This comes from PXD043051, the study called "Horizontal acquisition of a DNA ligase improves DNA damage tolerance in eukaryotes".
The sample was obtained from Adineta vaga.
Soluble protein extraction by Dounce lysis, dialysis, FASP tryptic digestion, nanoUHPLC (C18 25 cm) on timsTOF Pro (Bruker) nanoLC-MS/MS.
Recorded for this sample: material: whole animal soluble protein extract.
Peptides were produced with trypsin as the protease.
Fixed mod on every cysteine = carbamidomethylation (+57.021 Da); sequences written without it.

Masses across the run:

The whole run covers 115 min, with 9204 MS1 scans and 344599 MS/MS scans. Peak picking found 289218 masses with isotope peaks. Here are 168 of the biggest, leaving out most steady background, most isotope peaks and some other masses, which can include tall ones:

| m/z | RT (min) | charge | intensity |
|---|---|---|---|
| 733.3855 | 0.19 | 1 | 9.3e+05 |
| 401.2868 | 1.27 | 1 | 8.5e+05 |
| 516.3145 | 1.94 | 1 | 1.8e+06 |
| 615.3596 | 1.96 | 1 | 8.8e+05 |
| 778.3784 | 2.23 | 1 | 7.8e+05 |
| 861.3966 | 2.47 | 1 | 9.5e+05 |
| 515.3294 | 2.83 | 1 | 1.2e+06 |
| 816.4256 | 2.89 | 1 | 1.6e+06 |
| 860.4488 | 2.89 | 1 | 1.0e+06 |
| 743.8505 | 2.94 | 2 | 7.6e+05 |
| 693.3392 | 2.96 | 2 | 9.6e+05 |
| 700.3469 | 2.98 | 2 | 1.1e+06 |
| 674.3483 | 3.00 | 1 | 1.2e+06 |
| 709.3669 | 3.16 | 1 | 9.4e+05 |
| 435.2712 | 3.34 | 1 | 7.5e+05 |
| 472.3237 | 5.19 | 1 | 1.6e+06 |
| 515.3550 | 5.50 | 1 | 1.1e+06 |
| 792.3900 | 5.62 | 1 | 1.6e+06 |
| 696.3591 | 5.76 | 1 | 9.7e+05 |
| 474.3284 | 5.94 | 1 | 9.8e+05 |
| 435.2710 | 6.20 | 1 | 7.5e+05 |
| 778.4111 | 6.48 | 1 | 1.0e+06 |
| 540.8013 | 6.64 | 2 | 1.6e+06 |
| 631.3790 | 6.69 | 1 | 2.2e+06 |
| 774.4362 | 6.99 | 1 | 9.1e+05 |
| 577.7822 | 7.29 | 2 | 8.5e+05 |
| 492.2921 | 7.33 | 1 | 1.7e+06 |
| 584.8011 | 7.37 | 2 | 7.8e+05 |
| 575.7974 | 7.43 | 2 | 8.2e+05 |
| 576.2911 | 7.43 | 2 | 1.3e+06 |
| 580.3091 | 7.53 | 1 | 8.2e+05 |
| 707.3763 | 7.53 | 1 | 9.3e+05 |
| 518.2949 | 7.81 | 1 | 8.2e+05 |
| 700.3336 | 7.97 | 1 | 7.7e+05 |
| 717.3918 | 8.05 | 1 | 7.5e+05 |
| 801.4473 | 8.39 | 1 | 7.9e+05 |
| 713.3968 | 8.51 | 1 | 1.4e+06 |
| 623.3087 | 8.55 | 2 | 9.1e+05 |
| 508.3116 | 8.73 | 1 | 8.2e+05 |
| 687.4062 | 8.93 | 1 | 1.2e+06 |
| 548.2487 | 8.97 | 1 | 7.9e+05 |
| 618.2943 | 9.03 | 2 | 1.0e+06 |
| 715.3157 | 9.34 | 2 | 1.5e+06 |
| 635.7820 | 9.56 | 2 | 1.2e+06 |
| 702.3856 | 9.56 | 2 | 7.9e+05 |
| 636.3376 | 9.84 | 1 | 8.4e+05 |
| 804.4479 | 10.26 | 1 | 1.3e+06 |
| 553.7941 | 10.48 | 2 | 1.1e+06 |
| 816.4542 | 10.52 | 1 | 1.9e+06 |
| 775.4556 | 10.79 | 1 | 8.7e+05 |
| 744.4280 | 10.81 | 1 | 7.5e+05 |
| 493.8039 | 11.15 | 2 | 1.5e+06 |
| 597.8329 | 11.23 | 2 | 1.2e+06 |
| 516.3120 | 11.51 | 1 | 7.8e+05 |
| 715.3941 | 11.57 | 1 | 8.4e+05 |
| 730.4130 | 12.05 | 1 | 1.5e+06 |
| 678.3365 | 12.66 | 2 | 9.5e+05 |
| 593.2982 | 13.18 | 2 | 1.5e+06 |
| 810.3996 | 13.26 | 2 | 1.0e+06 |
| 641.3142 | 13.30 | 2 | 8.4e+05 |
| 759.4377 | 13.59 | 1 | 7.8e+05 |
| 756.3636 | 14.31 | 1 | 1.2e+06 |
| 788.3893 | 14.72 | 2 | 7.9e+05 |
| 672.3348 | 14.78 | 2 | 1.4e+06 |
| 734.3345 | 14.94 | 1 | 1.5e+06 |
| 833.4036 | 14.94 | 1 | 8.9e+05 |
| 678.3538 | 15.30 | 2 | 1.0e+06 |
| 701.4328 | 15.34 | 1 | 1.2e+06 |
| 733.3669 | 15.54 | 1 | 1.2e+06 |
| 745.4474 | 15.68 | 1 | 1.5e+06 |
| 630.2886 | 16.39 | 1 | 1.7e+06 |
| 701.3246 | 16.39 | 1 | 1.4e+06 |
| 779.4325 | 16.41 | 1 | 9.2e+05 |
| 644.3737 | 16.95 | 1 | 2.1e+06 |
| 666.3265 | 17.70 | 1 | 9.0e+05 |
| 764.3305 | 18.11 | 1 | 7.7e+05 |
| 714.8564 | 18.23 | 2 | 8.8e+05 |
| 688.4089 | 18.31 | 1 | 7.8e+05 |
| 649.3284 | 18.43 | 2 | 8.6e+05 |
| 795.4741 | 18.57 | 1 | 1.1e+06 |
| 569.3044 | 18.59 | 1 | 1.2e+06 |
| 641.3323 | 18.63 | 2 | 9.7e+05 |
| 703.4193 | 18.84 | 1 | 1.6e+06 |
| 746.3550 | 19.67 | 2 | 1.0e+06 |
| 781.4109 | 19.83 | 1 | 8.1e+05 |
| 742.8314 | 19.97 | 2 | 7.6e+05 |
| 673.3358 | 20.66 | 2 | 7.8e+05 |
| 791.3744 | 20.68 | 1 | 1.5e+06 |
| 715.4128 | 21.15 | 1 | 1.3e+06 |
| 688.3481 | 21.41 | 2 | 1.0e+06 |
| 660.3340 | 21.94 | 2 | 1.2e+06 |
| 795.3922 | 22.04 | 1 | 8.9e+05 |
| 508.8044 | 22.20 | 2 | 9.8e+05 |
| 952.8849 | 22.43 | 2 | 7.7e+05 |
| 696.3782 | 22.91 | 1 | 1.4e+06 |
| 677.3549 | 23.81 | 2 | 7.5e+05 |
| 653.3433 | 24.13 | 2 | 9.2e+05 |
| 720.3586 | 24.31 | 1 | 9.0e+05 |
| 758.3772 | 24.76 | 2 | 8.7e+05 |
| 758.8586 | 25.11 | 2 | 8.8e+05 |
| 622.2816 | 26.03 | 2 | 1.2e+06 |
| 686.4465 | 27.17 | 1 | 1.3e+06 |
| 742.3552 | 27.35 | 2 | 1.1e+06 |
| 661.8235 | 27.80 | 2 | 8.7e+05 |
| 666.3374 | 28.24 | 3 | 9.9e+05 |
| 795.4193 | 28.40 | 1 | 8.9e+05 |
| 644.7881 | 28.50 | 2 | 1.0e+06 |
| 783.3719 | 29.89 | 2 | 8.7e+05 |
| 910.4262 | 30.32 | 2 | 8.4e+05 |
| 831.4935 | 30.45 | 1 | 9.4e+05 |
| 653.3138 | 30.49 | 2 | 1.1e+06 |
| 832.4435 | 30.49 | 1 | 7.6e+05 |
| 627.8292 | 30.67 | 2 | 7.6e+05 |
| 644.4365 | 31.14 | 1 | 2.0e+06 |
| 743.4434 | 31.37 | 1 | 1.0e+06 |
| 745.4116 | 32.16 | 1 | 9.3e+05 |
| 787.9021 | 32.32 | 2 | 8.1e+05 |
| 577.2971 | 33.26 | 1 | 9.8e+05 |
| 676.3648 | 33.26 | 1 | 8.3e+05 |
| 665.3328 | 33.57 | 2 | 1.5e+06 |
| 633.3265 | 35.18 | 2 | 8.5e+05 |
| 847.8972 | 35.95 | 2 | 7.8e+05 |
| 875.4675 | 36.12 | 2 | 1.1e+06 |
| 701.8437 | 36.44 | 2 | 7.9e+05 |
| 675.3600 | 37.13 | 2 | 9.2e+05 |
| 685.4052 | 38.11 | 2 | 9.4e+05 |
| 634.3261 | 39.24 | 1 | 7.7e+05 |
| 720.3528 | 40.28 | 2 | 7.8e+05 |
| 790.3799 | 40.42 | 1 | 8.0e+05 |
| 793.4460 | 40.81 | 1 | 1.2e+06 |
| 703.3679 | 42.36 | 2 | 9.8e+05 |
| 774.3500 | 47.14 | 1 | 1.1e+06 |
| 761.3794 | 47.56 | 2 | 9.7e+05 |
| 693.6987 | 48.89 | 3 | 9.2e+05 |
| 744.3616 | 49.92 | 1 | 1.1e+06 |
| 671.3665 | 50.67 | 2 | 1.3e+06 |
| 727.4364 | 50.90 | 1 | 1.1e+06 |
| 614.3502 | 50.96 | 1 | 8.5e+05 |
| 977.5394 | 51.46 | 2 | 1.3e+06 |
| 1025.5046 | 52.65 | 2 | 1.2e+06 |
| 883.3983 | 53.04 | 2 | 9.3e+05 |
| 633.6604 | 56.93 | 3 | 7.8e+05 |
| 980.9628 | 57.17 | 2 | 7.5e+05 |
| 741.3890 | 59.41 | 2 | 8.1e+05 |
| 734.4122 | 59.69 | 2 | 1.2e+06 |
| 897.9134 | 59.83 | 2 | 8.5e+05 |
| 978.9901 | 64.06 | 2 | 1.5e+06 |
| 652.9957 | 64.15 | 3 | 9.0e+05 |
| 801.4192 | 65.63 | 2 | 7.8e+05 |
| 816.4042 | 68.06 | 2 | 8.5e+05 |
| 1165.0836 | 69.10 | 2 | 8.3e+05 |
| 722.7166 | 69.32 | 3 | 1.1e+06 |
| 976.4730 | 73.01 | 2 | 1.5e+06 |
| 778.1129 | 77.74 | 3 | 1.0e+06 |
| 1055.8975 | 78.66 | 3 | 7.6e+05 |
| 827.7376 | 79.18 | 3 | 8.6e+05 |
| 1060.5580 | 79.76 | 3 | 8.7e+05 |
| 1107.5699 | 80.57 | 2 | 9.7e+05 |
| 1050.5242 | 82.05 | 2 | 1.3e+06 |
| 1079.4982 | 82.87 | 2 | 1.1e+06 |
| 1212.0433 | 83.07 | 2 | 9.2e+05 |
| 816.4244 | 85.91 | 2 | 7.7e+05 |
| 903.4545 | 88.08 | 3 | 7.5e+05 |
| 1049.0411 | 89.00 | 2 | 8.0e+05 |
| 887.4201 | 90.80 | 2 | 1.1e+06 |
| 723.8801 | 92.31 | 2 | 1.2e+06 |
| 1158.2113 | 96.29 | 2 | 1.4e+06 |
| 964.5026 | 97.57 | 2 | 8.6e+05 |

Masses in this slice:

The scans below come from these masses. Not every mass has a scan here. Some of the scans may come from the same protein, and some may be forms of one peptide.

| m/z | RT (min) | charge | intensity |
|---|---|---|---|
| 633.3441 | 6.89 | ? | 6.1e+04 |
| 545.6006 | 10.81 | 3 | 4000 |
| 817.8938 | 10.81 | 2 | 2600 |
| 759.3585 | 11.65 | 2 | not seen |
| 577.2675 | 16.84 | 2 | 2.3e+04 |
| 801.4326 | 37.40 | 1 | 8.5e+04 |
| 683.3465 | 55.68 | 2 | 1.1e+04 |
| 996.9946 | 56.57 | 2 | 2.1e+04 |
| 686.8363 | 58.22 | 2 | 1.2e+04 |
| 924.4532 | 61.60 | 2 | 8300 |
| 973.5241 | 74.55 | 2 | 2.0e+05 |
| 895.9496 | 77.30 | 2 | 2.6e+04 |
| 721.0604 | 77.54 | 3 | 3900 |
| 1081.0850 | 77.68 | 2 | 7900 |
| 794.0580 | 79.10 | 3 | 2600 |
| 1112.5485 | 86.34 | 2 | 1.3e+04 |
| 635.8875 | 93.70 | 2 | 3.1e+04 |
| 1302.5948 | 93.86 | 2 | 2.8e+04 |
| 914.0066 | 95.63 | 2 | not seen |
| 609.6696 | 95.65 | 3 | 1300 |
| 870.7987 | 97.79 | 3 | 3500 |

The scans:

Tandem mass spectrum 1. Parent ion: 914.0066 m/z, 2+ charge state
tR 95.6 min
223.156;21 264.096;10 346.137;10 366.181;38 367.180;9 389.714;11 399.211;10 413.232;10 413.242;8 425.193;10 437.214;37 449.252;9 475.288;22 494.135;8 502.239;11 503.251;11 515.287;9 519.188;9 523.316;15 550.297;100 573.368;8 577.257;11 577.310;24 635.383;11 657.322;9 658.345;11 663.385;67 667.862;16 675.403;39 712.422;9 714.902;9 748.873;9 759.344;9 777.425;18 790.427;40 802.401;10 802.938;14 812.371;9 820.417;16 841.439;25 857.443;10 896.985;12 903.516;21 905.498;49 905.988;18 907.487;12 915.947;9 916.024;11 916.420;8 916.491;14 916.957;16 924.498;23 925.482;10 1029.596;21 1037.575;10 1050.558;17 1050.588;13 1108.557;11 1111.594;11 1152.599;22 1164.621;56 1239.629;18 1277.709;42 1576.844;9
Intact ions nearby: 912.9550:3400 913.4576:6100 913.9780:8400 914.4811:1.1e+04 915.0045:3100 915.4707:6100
Peptide call: HIDAILNFLDSLNITK (confident, 99%)
Source protein: Vacuolar protein sorting-associated protein 13 (BJG266_LOCUS24614, A0A814TJJ6, Adineta steineri)
Fragment ions: 223.156 is a2, 366.181 is b3, 413.242 is internal IDAI, 437.214 is b4, 475.288 is y4, 550.297 is b5, 635.383 is a6, 663.385 is b6, 667.862 is b12-H2O(2+), 675.403 is y6, 777.425 is b7, 790.427 is y7, 903.516 is y8, 905.498 is parent-NH3(2+), 924.498 is b8, 1037.575 is b9, 1050.588 is y9, 1152.599 is b10, 1164.621 is y10, 1239.629 is b11, 1277.709 is y11, 1576.844 is y14

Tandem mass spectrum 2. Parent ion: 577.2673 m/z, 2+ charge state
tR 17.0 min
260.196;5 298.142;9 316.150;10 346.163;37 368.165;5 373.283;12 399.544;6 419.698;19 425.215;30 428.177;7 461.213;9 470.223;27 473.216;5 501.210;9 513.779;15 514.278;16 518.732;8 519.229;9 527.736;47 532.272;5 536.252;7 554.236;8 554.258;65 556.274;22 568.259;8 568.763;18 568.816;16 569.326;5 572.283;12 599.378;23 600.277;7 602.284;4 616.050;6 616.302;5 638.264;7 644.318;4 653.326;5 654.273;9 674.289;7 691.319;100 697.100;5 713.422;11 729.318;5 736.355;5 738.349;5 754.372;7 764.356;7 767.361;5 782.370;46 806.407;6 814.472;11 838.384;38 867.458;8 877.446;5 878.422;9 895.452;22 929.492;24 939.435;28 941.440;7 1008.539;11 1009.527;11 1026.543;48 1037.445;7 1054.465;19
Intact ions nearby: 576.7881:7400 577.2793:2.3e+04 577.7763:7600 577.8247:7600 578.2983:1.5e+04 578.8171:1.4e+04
Peptide call: VDTFHESYR (confident, 99%)
Source protein: Vacuolar protein sorting-associated protein 13 (BJG266_LOCUS24614, A0A814TJJ6, Adineta steineri)
Fragment ions: 298.142 is b3-H2O, 316.150 is b3, 346.163 is y5(2+), 419.698 is y6(2+), 425.215 is y3, 461.213 is y7-H2O(2+), 470.223 is y7(2+), 501.210 is internal DTFH, 518.732 is y8-H2O(2+), 519.229 is y8-NH3(2+), 527.736 is y8(2+), 536.252 is y4-H2O, 554.258 is y4, 568.259 is parent-H2O(2+), 568.763 is parent-NH3(2+), 572.283 is a5, 600.277 is b5, 674.289 is y5-NH3, 691.319 is y5, 729.318 is b6, 838.384 is y6, 939.435 is y7, 1037.445 is y8-NH3, 1054.465 is y8

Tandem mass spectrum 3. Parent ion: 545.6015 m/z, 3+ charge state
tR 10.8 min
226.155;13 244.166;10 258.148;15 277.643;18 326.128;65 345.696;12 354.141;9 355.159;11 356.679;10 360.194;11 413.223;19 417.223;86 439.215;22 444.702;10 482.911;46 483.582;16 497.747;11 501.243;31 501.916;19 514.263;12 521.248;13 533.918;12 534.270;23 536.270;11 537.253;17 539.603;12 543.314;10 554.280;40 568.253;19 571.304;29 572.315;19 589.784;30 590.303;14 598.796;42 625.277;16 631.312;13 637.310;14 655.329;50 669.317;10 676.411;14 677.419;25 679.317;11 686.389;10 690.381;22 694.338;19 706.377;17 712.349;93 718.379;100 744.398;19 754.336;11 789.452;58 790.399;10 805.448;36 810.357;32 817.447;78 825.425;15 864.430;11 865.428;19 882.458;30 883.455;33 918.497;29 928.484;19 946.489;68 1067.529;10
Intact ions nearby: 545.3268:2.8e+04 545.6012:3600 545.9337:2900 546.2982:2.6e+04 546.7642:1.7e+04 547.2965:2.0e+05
Peptide call: MGHIEGQGLGAHSQGR (confident, 99%)
Source protein: Cap-specific mRNA (nucleoside-2'-O-)-methyltransferase 2 (XAT740_LOCUS45489, A0A815ZAM7, Adineta ricciae)
Fragment ions: 326.128 is b3, 356.679 is y7(2+), 360.194 is y3, 413.223 is y8(2+), 439.215 is b4, 482.911 is y14(3+), 501.916 is y15(3+), 534.270 is y11(2+), 539.603 is parent-H2O(3+), 568.253 is b5, 589.784 is y12-H2O(2+), 598.796 is y12(2+), 625.277 is b6, 637.310 is y6-H2O, 655.329 is y6, 694.338 is y7-H2O, 712.349 is y7, 810.357 is b8, 825.425 is y8, 864.430 is y9-H2O, 865.428 is y9-NH3, 882.458 is y9, 883.455 is y9 13C, 1067.529 is y11

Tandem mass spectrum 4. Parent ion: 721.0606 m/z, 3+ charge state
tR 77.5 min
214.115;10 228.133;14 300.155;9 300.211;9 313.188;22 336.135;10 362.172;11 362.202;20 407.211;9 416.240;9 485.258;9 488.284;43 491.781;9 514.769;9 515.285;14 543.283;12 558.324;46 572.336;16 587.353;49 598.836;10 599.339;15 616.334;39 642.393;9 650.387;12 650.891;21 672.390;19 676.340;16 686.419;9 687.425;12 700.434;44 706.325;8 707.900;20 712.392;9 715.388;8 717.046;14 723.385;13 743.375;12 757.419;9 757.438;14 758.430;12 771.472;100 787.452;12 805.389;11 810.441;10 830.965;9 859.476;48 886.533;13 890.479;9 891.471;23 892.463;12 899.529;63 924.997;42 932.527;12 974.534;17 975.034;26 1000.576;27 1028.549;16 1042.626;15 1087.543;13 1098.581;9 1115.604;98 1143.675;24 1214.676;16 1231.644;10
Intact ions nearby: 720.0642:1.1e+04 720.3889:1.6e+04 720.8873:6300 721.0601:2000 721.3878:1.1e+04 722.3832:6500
Peptide call: NVVMGFVDGVTGVVTKPVSGAK (confident, 99%)
Source protein: Vacuolar protein sorting-associated protein 13 (BJG266_LOCUS24614, A0A814TJJ6, Adineta steineri)
Fragment ions: 214.115 is b2, 313.188 is b3, 336.135 is internal MGF, 362.172 is internal FVD, 362.202 is y4, 558.324 is y6, 572.336 is y12(2+), 650.387 is y14(2+), 686.419 is y7, 707.900 is y15(2+), 715.388 is parent-NH3(3+), 757.438 is y16(2+), 830.965 is y17(2+), 859.476 is y18(2+), 886.533 is y9, 891.471 is b18-H2O(2+), 924.997 is y19(2+), 974.534 is y20(2+), 975.034 is y20(2+) 13C, 1042.626 is y11, 1143.675 is y12

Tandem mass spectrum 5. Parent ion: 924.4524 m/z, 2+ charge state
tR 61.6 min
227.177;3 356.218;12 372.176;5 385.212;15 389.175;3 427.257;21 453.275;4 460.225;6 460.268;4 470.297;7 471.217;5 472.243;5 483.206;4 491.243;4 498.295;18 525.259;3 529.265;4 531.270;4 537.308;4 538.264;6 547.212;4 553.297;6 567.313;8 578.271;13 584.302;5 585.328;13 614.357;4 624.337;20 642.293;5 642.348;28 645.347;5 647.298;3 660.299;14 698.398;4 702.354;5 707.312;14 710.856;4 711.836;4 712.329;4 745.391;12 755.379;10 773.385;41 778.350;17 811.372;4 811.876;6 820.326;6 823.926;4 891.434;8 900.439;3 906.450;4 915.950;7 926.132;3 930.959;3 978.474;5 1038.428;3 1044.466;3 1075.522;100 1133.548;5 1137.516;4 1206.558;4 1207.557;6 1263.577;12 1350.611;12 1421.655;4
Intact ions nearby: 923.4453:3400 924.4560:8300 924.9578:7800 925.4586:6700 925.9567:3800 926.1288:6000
Peptide call: unknown

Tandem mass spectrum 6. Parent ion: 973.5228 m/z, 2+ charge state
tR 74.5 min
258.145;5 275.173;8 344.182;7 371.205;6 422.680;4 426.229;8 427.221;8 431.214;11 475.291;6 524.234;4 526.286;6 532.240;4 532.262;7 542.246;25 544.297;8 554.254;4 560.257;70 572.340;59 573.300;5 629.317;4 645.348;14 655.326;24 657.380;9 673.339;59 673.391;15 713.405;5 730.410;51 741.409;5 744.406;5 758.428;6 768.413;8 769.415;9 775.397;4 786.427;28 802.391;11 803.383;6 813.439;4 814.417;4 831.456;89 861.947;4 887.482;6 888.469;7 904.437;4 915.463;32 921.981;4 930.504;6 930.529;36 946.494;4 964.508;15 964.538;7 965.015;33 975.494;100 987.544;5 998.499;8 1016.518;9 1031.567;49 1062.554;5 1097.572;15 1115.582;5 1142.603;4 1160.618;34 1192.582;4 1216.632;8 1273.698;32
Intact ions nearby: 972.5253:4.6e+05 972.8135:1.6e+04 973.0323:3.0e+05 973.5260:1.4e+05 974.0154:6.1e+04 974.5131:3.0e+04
Peptide call: unidentified

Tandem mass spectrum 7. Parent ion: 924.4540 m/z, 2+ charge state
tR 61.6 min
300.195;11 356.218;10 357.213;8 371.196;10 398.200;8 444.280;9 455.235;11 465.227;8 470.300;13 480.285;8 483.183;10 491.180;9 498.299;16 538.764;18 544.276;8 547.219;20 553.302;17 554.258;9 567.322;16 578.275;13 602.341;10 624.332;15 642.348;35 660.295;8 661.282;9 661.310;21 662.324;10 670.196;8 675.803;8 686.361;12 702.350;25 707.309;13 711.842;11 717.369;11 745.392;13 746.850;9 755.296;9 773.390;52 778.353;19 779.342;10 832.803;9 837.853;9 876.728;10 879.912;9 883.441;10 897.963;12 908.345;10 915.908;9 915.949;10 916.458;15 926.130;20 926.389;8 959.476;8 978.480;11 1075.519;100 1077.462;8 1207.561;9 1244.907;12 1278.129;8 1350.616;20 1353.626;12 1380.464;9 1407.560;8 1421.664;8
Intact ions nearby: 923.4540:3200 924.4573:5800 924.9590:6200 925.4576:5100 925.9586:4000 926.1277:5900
Peptide call: VIE[+14.0157]AASGMPSLAESMGQR (fairly confident, 85%) / anything else (doubtful, 15%)
Source protein: Vacuolar protein sorting-associated protein 13 (BJG266_LOCUS24614, A0A814TJJ6, Adineta steineri)
Fragment ions: 356.218 is b3, 470.300 is a5, 480.285 is b5-H2O, 498.299 is b5, 567.322 is b6-H2O, 578.275 is y5, 624.332 is b7-H2O, 642.348 is b7, 675.803 is y13(2+), 707.309 is y6, 745.392 is a8, 746.850 is y15(2+), 773.390 is b8, 778.353 is y7, 915.949 is parent-NH3(2+), 916.458 is parent-NH3(2+) 13C, 978.480 is y9, 1075.519 is y10, 1350.616 is y13, 1421.664 is y14

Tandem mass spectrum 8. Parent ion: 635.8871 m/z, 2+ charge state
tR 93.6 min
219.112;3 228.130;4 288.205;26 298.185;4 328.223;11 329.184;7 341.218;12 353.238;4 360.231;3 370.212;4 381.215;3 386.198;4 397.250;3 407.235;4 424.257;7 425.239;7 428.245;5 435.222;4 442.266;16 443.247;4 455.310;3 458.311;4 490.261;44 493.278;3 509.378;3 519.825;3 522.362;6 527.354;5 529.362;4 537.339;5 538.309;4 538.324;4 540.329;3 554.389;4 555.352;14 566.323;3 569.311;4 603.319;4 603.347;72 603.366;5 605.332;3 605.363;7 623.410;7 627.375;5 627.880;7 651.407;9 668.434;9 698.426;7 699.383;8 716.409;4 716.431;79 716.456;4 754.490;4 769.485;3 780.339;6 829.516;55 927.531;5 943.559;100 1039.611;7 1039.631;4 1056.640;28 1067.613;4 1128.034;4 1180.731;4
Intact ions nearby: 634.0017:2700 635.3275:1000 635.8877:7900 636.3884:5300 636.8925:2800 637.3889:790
Peptide call: TLINLILSDLR (confident, 99%)
Source protein: Vacuolar protein sorting-associated protein 13 (BJG266_LOCUS24614, A0A814TJJ6, Adineta steineri)
Fragment ions: 288.205 is y2, 328.223 is b3, 341.218 is internal LIN, 424.257 is b4-H2O, 425.239 is b4-NH3, 442.266 is b4, 490.261 is y4, 519.825 is y9-H2O(2+), 527.354 is a5, 537.339 is b5-H2O, 538.324 is b5-NH3, 555.352 is b5, 603.347 is y5, 627.375 is parent-NH3(2+), 627.880 is parent-NH3(2+) 13C, 651.407 is b6-NH3, 668.434 is b6, 698.426 is y6-H2O, 716.431 is y6, 829.516 is y7, 943.559 is y8, 1039.611 is y9-NH3, 1056.640 is y9

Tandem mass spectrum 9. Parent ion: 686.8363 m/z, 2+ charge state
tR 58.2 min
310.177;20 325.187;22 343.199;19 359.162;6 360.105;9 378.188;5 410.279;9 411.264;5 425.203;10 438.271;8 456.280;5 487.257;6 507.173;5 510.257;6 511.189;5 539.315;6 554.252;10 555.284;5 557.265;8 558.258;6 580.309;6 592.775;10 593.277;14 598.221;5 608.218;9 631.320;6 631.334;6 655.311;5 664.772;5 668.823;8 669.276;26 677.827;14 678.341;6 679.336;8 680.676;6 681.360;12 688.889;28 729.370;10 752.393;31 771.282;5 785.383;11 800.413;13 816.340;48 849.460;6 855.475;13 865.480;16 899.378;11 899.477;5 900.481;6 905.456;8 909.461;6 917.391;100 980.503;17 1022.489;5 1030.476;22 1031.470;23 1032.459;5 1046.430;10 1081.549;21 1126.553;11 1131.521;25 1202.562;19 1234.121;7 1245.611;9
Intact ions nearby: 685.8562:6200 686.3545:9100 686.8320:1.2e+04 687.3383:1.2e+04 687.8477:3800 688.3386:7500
Peptide call: GLATLTFDEDYK (confident, 99%)
Source protein: Vacuolar protein sorting-associated protein 13 (BJG266_LOCUS24614, A0A814TJJ6, Adineta steineri)
Fragment ions: 310.177 is y2, 325.187 is b4-H2O, 343.199 is b4, 360.105 is internal DED, 425.203 is y3, 438.271 is b5-H2O, 456.280 is b5, 507.173 is internal FDED, 539.315 is b6-H2O, 554.252 is y4, 557.265 is y9-H2O(2+), 592.775 is y10-H2O(2+), 593.277 is y10-NH3(2+), 669.276 is y5, 677.827 is parent-H2O(2+), 816.340 is y6, 899.378 is y7-H2O, 917.391 is y7, 1030.476 is y8, 1131.521 is y9, 1202.562 is y10

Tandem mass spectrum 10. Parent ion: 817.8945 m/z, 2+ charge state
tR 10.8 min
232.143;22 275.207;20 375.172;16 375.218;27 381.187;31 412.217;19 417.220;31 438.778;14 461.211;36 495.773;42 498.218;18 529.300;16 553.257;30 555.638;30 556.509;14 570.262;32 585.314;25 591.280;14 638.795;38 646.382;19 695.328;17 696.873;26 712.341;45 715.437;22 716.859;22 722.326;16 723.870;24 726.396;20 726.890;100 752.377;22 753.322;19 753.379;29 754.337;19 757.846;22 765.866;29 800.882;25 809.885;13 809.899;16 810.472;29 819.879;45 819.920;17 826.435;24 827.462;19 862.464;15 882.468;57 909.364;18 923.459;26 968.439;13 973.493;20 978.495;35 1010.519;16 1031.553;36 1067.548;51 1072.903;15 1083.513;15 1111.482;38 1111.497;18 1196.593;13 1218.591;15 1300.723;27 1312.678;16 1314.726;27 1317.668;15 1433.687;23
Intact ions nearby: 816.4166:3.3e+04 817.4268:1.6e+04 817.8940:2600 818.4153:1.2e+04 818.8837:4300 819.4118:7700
Same neutral mass as scan 3, at another charge and at about the same time. The peaks in common include scan 3's y7, y9 and y11.
Peptide call: MGHIEGQGLGAHSQGR (confident, 99%)
Source protein: Cap-specific mRNA (nucleoside-2'-O-)-methyltransferase 2 (XAT740_LOCUS45489, A0A815ZAM7, Adineta ricciae)
Fragment ions: 232.143 is y2, 695.328 is y7-NH3, 712.341 is y7, 722.326 is b15-NH3(2+), 723.870 is y14(2+), 752.377 is y15(2+), 882.468 is y9, 923.459 is b9, 1010.519 is y10, 1067.548 is y11, 1196.593 is y12

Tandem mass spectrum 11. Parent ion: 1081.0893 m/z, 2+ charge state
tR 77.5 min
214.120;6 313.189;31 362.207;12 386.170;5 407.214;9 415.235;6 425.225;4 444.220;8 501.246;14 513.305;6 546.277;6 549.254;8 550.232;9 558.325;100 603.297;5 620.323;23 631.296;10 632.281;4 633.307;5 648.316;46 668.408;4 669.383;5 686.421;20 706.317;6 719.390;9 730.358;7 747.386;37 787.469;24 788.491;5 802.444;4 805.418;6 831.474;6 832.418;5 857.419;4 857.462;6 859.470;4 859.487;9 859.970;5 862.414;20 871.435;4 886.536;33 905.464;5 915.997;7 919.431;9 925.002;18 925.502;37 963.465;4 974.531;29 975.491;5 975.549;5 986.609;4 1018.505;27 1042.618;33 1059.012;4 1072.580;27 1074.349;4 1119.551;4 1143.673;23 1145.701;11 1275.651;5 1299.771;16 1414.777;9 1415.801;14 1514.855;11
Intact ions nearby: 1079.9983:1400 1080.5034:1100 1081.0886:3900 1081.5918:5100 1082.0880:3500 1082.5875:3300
Same neutral mass as scan 4, at another charge and at about the same time. Recurring here: that scan's y6, y7, y9, y11, y12, y18(2+), y19(2+) and y20(2+).
Peptide call: NVVMGFVDGVTGVVTKPVSGAK (confident, 99%)
Source protein: Vacuolar protein sorting-associated protein 13 (BJG266_LOCUS24614, A0A814TJJ6, Adineta steineri)
Fragment ions: 214.120 is b2, 313.189 is b3, 362.207 is y4, 444.220 is b4, 501.246 is b5, 513.305 is y11-NH3(2+), 558.325 is y6, 620.323 is a6, 631.296 is b6-NH3, 648.316 is b6, 668.408 is y7-H2O, 669.383 is y7-NH3, 686.421 is y7, 719.390 is a7, 730.358 is b7-NH3, 747.386 is b7, 787.469 is y8, 802.444 is b16(2+), 859.470 is y18(2+), 859.970 is y18(2+) 13C, 862.414 is b8, 886.536 is y9, 915.997 is y19-H2O(2+), 919.431 is b9, 925.002 is y19(2+), 925.502 is y19(2+) 13C, 974.531 is y20(2+), 1018.505 is b10, 1042.618 is y11, 1072.580 is parent-NH3(2+), 1119.551 is b11, 1143.673 is y12, 1275.651 is b13, 1299.771 is y14, 1414.777 is y15

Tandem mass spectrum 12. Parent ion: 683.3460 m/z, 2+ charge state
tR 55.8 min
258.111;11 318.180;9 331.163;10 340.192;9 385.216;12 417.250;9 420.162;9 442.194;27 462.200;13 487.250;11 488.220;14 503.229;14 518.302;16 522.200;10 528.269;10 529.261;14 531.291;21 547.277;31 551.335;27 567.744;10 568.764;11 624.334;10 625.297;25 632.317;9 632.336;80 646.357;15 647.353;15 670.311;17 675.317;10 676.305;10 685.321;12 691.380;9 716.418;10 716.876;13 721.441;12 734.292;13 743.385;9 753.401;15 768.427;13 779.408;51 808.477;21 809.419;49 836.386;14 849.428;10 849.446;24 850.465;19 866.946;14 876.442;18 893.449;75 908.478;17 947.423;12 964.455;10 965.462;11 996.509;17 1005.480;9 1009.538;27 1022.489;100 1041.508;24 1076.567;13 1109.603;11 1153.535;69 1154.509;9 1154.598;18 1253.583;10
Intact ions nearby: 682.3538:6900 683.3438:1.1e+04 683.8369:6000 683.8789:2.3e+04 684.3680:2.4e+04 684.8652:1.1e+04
Peptide call: VLMENFTENIR (confident, 99%)
Source protein: Vacuolar protein sorting-associated protein 13 (BJG266_LOCUS24614, A0A814TJJ6, Adineta steineri)
Fragment ions: 385.216 is y3-NH3, 488.220 is internal LMEN, 522.200 is internal MENF, 531.291 is y4, 568.764 is y9-NH3(2+), 625.297 is y10-NH3(2+), 632.336 is y5, 779.408 is y6, 893.449 is y7, 947.423 is b8-NH3, 964.455 is b8, 965.462 is b8 13C, 1005.480 is y8-NH3, 1022.489 is y8, 1153.535 is y9
Likely interfering peptide: EKIFPSFTELR, charge 2, m/z 683.88; its peaks: 417.250 is y3, 518.302 is b4, 849.446 is y7, 1109.603 is y9

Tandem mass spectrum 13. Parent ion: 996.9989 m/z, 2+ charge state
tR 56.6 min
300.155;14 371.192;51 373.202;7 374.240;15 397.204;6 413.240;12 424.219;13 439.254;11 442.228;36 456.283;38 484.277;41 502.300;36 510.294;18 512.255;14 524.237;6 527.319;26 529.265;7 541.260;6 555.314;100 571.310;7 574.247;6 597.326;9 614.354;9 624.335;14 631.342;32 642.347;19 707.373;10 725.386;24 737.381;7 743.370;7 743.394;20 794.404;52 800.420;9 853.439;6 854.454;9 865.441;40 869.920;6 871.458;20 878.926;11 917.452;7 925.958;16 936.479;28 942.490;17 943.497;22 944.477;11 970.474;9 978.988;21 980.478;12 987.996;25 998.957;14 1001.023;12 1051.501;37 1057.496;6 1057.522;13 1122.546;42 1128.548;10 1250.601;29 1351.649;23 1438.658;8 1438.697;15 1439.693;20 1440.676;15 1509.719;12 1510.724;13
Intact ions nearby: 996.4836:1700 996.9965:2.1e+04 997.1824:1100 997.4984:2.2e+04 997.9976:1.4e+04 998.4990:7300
Peptide call: AALDLASTQADAAYEQVQK (tentative, 50%) / AALDIASTQADAAYEQVQK (tentative, 50%)
Source protein: Vacuolar protein sorting-associated protein 13 (BJG266_LOCUS24614, A0A814TJJ6, Adineta steineri)
Fragment ions under the best match: 300.155 is internal ALD, 371.192 is b4, 374.240 is y3, 413.240 is internal ALDL, 456.283 is a5, 484.277 is b5, 502.300 is y4, 527.319 is a6, 555.314 is b6, 614.354 is a7, 624.335 is b7-H2O, 631.342 is y5, 642.347 is b7, 725.386 is b8-H2O, 743.394 is b8, 794.404 is y6, 853.439 is b9-H2O, 865.441 is y7, 871.458 is b9, 917.452 is y17-NH3(2+), 925.958 is y17(2+), 936.479 is y8, 942.490 is b10, 987.996 is parent-H2O(2+), 1051.501 is y9, 1057.522 is b11, 1122.546 is y10, 1128.548 is b12, 1250.601 is y11, 1351.649 is y12, 1509.719 is y14, 1510.724 is y14 13C

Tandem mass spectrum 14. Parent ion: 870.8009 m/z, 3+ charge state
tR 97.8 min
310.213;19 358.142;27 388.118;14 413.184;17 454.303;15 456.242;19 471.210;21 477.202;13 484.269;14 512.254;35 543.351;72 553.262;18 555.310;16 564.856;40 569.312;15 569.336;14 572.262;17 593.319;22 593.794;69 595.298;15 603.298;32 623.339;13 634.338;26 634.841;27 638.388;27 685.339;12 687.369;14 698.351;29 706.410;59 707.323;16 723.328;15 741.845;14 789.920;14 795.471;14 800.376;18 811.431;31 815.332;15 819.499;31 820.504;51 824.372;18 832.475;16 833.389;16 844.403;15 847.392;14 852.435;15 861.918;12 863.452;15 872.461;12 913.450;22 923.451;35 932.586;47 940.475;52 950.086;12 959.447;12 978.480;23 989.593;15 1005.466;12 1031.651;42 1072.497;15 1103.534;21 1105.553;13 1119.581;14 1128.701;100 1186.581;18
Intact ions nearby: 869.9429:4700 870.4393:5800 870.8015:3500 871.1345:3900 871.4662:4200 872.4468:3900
Peptide call: no confident match

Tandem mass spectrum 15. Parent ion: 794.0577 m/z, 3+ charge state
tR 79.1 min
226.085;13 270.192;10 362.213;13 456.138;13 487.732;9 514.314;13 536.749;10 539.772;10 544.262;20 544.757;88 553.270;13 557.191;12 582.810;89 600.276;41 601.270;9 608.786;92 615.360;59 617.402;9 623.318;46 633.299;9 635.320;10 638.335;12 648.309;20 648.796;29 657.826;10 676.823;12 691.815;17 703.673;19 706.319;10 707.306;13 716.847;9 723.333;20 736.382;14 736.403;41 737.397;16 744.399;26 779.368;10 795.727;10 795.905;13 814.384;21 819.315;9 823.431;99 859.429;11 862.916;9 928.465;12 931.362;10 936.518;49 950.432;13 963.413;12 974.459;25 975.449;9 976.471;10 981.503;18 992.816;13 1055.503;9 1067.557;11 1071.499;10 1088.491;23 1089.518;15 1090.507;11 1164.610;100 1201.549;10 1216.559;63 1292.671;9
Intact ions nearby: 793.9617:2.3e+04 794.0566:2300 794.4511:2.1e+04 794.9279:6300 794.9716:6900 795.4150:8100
Peptide call: RLPFTEDNDQPMLSLFNGTGK (confident, 98%)
Source protein: Vacuolar protein sorting-associated protein 13 (BJG266_LOCUS24614, A0A814TJJ6, Adineta steineri)
Fragment ions: 270.192 is b2, 514.314 is b4, 544.757 is b9(2+), 582.810 is y11(2+), 600.276 is b10-NH3(2+), 608.786 is b10(2+), 615.360 is b5, 623.318 is y6, 638.335 is y12-NH3(2+), 648.309 is b11-H2O(2+), 648.796 is b11-NH3(2+), 736.403 is y7, 744.399 is b6, 779.368 is b13(2+), 814.384 is b14-NH3(2+), 823.431 is y8, 859.429 is b7, 936.518 is y9, 1067.557 is y10, 1088.491 is b9, 1164.610 is y11, 1216.559 is b10, 1292.671 is y12

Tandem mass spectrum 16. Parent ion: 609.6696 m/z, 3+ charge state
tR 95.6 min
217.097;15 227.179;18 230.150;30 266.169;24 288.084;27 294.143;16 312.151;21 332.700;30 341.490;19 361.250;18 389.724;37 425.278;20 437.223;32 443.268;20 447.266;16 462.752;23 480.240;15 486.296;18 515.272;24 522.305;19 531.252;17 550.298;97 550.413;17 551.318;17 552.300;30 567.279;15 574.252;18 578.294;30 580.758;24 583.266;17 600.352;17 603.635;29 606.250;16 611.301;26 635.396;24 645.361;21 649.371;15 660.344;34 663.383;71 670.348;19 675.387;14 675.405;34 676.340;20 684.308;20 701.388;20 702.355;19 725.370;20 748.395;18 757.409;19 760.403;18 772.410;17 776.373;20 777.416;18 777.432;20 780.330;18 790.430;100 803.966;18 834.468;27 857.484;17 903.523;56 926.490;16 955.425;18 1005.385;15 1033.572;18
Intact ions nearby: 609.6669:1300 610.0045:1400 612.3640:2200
Same neutral mass as scan 1, at another charge and at about the same time. Shared peaks include that scan's b5, b6, b7, y6, y7 and y8.
Peptide call: HIDAILNFLDSLNITK (fairly confident, 90%)
Source protein: Vacuolar protein sorting-associated protein 13 (BJG266_LOCUS24614, A0A814TJJ6, Adineta steineri)
Fragment ions: 230.150 is y2-H2O, 361.250 is y3, 462.752 is b8(2+), 522.305 is a5, 550.298 is b5, 645.361 is b6-H2O, 663.383 is b6, 675.405 is y6, 725.370 is b13-NH3(2+), 760.403 is b7-NH3, 772.410 is y7-H2O, 777.432 is b7, 790.430 is y7, 903.523 is y8, 1033.572 is y9-NH3

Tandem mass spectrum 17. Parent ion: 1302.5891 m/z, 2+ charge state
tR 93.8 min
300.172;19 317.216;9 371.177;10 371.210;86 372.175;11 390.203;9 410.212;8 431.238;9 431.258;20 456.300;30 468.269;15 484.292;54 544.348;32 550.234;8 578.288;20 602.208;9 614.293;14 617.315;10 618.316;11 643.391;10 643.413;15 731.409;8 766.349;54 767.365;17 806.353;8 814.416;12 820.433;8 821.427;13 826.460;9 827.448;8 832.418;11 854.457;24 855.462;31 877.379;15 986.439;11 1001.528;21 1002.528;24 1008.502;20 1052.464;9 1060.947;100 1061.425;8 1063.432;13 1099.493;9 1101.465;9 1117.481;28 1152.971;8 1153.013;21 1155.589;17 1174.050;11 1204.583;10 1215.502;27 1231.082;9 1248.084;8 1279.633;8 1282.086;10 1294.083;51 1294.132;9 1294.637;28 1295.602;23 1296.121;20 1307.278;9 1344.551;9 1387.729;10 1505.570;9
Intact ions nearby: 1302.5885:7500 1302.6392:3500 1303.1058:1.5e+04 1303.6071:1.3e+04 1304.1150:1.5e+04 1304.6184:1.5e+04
Peptide call: unassigned

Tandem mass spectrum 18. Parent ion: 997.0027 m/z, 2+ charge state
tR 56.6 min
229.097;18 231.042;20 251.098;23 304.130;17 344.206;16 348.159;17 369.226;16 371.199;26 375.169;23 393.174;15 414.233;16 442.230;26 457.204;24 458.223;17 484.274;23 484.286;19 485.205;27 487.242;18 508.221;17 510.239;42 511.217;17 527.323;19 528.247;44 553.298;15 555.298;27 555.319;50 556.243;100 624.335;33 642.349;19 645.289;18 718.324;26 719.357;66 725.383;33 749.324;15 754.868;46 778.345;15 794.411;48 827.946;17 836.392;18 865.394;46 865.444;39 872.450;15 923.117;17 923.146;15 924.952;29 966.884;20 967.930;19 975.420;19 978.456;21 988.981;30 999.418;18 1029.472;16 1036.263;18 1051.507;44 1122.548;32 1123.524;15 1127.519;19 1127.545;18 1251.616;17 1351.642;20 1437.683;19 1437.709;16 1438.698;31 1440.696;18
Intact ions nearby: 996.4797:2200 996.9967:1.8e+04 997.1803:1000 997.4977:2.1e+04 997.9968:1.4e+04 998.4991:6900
Peptide call: AALDLASTQADAAYEQVQK (tentative, 45%) / AALDIASTQADAAYEQVQK (tentative, 45%)
Source protein: Vacuolar protein sorting-associated protein 13 (BJG266_LOCUS24614, A0A814TJJ6, Adineta steineri)
Fragment ions under the best match: 371.199 is b4, 484.274 is b5, 527.323 is a6, 555.319 is b6, 624.335 is b7-H2O, 642.349 is b7, 725.383 is b8-H2O, 794.411 is y6, 865.444 is y7, 1051.507 is y9, 1122.548 is y10, 1351.642 is y12, 1438.698 is y13

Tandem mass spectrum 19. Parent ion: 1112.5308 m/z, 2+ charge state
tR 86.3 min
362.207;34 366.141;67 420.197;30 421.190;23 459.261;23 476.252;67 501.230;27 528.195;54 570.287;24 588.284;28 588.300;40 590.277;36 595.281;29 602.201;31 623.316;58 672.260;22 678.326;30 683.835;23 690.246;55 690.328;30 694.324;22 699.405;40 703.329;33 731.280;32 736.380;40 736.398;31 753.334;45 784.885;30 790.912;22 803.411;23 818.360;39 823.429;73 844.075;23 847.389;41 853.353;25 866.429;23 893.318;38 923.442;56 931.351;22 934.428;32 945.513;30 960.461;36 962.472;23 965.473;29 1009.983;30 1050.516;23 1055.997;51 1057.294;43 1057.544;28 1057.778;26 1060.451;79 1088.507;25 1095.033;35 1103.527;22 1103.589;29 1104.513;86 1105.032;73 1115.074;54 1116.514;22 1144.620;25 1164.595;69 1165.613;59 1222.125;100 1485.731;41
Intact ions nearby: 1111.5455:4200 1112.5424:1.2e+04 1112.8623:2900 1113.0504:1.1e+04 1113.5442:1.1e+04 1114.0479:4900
Relative to scan 15, the neutral mass is about 156.10 Da lighter. Shared peaks include that scan's y6, y7, y8 and y11. Moved by the same mass: scan 15's b5 to 459.261 (b4 here), b6 to 588.300 (b5 here), b7 to 703.329 (b6 here), b10 to 1060.451 (b9 here).
Peptide call: LPFTEDNDQPMLSLFNGTGK (confident, 99%)
Source protein: Vacuolar protein sorting-associated protein 13 (BJG266_LOCUS24614, A0A814TJJ6, Adineta steineri)
Fragment ions: 362.207 is y4, 459.261 is b4, 476.252 is y5, 570.287 is b5-H2O, 588.300 is b5, 623.316 is y6, 703.329 is b6, 736.398 is y7, 823.429 is y8, 1050.516 is y10-NH3, 1055.997 is y19(2+), 1060.451 is b9, 1103.527 is parent-H2O(2+), 1164.595 is y11

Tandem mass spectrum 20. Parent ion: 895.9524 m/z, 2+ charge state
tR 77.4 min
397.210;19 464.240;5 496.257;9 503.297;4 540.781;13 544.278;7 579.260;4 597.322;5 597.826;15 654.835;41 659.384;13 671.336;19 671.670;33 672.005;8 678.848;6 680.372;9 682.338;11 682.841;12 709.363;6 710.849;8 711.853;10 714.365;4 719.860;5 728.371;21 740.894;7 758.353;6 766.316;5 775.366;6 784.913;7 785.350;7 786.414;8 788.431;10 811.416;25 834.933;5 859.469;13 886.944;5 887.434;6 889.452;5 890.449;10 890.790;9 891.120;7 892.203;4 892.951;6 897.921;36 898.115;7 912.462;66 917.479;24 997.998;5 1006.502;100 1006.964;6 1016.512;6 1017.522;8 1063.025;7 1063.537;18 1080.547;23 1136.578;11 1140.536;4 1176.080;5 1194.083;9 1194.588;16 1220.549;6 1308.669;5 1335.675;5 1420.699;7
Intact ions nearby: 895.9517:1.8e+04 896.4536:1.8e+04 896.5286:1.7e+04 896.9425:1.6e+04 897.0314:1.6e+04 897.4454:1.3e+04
Peptide call: GAIEGPMEFAEGVATGVR (fairly confident, 90%)
Source protein: Vacuolar protein sorting-associated protein 13 (BJG266_LOCUS24614, A0A814TJJ6, Adineta steineri)
Fragment ions: 503.297 is y5, 659.384 is y7, 682.338 is y13(2+), 682.841 is y13(2+) 13C, 710.849 is y14(2+), 775.366 is y15(2+), 785.350 is b8, 788.431 is y8, 859.469 is y9, 886.944 is parent-H2O(2+), 887.434 is parent-NH3(2+), 1420.699 is y14

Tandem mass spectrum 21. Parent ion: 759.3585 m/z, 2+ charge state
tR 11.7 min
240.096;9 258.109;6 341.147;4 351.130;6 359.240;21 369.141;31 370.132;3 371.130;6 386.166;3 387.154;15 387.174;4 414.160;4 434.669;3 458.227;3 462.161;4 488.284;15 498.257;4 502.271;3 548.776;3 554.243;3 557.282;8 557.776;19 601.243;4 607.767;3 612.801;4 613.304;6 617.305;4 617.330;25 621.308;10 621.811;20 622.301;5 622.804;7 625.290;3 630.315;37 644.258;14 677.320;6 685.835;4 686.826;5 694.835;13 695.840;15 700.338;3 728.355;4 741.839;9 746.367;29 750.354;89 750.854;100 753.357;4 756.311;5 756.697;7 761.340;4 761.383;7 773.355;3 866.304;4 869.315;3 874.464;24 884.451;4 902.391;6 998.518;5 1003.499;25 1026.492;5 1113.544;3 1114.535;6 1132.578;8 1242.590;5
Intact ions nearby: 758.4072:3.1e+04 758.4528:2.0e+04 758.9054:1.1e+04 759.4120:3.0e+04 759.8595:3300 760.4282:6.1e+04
Peptide call: QEEQEKEEEALR (fairly confident, 95%)
Source protein: Vacuolar protein sorting-associated protein 13 (BJG266_LOCUS24614, A0A814TJJ6, Adineta steineri)
Fragment ions: 240.096 is b2-H2O, 258.109 is b2, 359.240 is y3, 369.141 is b3-H2O, 387.154 is b3, 488.284 is y4, 557.282 is y9-H2O(2+), 557.776 is y9-NH3(2+), 617.330 is y5, 621.811 is y10-H2O(2+), 622.301 is y10-NH3(2+), 622.804 is y10-NH3(2+) 13C, 644.258 is b5, 686.826 is y11-NH3(2+), 728.355 is y6-H2O, 746.367 is y6, 750.354 is parent-H2O(2+), 750.854 is parent-NH3(2+), 874.464 is y7, 1003.499 is y8, 1113.544 is y9-H2O, 1114.535 is y9-NH3, 1242.590 is y10-H2O

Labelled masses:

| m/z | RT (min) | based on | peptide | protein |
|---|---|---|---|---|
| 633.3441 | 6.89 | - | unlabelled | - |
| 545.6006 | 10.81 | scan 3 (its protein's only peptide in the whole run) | MGHIEGQGLGAHSQGR | Cap-specific mRNA (nucleoside-2'-O-)-methyltransferase 2 (A0A815ZAM7) (rests on one peptide) |
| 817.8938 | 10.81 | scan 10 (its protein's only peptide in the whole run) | MGHIEGQGLGAHSQGR | Cap-specific mRNA (nucleoside-2'-O-)-methyltransferase 2 (A0A815ZAM7) (rests on one peptide) |
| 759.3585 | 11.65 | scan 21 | QEEQEKEEEALR | Vacuolar protein sorting-associated protein 13 (A0A814TJJ6) |
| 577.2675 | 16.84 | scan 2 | VDTFHESYR | Vacuolar protein sorting-associated protein 13 (A0A814TJJ6) |
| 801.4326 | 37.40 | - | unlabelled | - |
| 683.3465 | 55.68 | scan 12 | VLMENFTENIR | Vacuolar protein sorting-associated protein 13 (A0A814TJJ6) |
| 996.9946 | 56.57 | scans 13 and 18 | AALDLASTQADAAYEQVQK (I or L uncertain) | Vacuolar protein sorting-associated protein 13 (A0A814TJJ6) |
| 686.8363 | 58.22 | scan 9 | GLATLTFDEDYK | Vacuolar protein sorting-associated protein 13 (A0A814TJJ6) |
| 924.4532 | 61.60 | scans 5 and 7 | VIE[+14.0157]AASGMPSLAESMGQR | Vacuolar protein sorting-associated protein 13 (A0A814TJJ6) |
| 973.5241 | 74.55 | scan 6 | unlabelled | - |
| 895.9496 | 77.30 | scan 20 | GAIEGPMEFAEGVATGVR | Vacuolar protein sorting-associated protein 13 (A0A814TJJ6) |
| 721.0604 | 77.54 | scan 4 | NVVMGFVDGVTGVVTKPVSGAK | Vacuolar protein sorting-associated protein 13 (A0A814TJJ6) |
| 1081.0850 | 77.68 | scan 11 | NVVMGFVDGVTGVVTKPVSGAK | Vacuolar protein sorting-associated protein 13 (A0A814TJJ6) |
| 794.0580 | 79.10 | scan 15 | RLPFTEDNDQPMLSLFNGTGK | Vacuolar protein sorting-associated protein 13 (A0A814TJJ6) |
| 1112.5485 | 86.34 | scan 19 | LPFTEDNDQPMLSLFNGTGK | Vacuolar protein sorting-associated protein 13 (A0A814TJJ6) |
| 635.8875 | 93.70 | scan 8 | TLINLILSDLR | Vacuolar protein sorting-associated protein 13 (A0A814TJJ6) |
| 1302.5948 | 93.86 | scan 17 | unlabelled | - |
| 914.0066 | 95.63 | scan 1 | HIDAILNFLDSLNITK | Vacuolar protein sorting-associated protein 13 (A0A814TJJ6) |
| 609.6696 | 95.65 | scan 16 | HIDAILNFLDSLNITK | Vacuolar protein sorting-associated protein 13 (A0A814TJJ6) |
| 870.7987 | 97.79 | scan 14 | unlabelled | - |

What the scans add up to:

- Scans 1, 2, 4, 7, 8, 9, 11, 12, 13, 15, 16, 18, 19, 20 and 21: 12 peptides of Vacuolar protein sorting-associated protein 13 (BJG266_LOCUS24614, A0A814TJJ6, Adineta steineri). These scans cover residues 1125-1135, 1198-1232, 1363-1373, 1389-1400, 1988-2008, 2329-2337, 2648-2665, 3032-3049, 3073-3084 and 3107-3128 of its 3322 residues.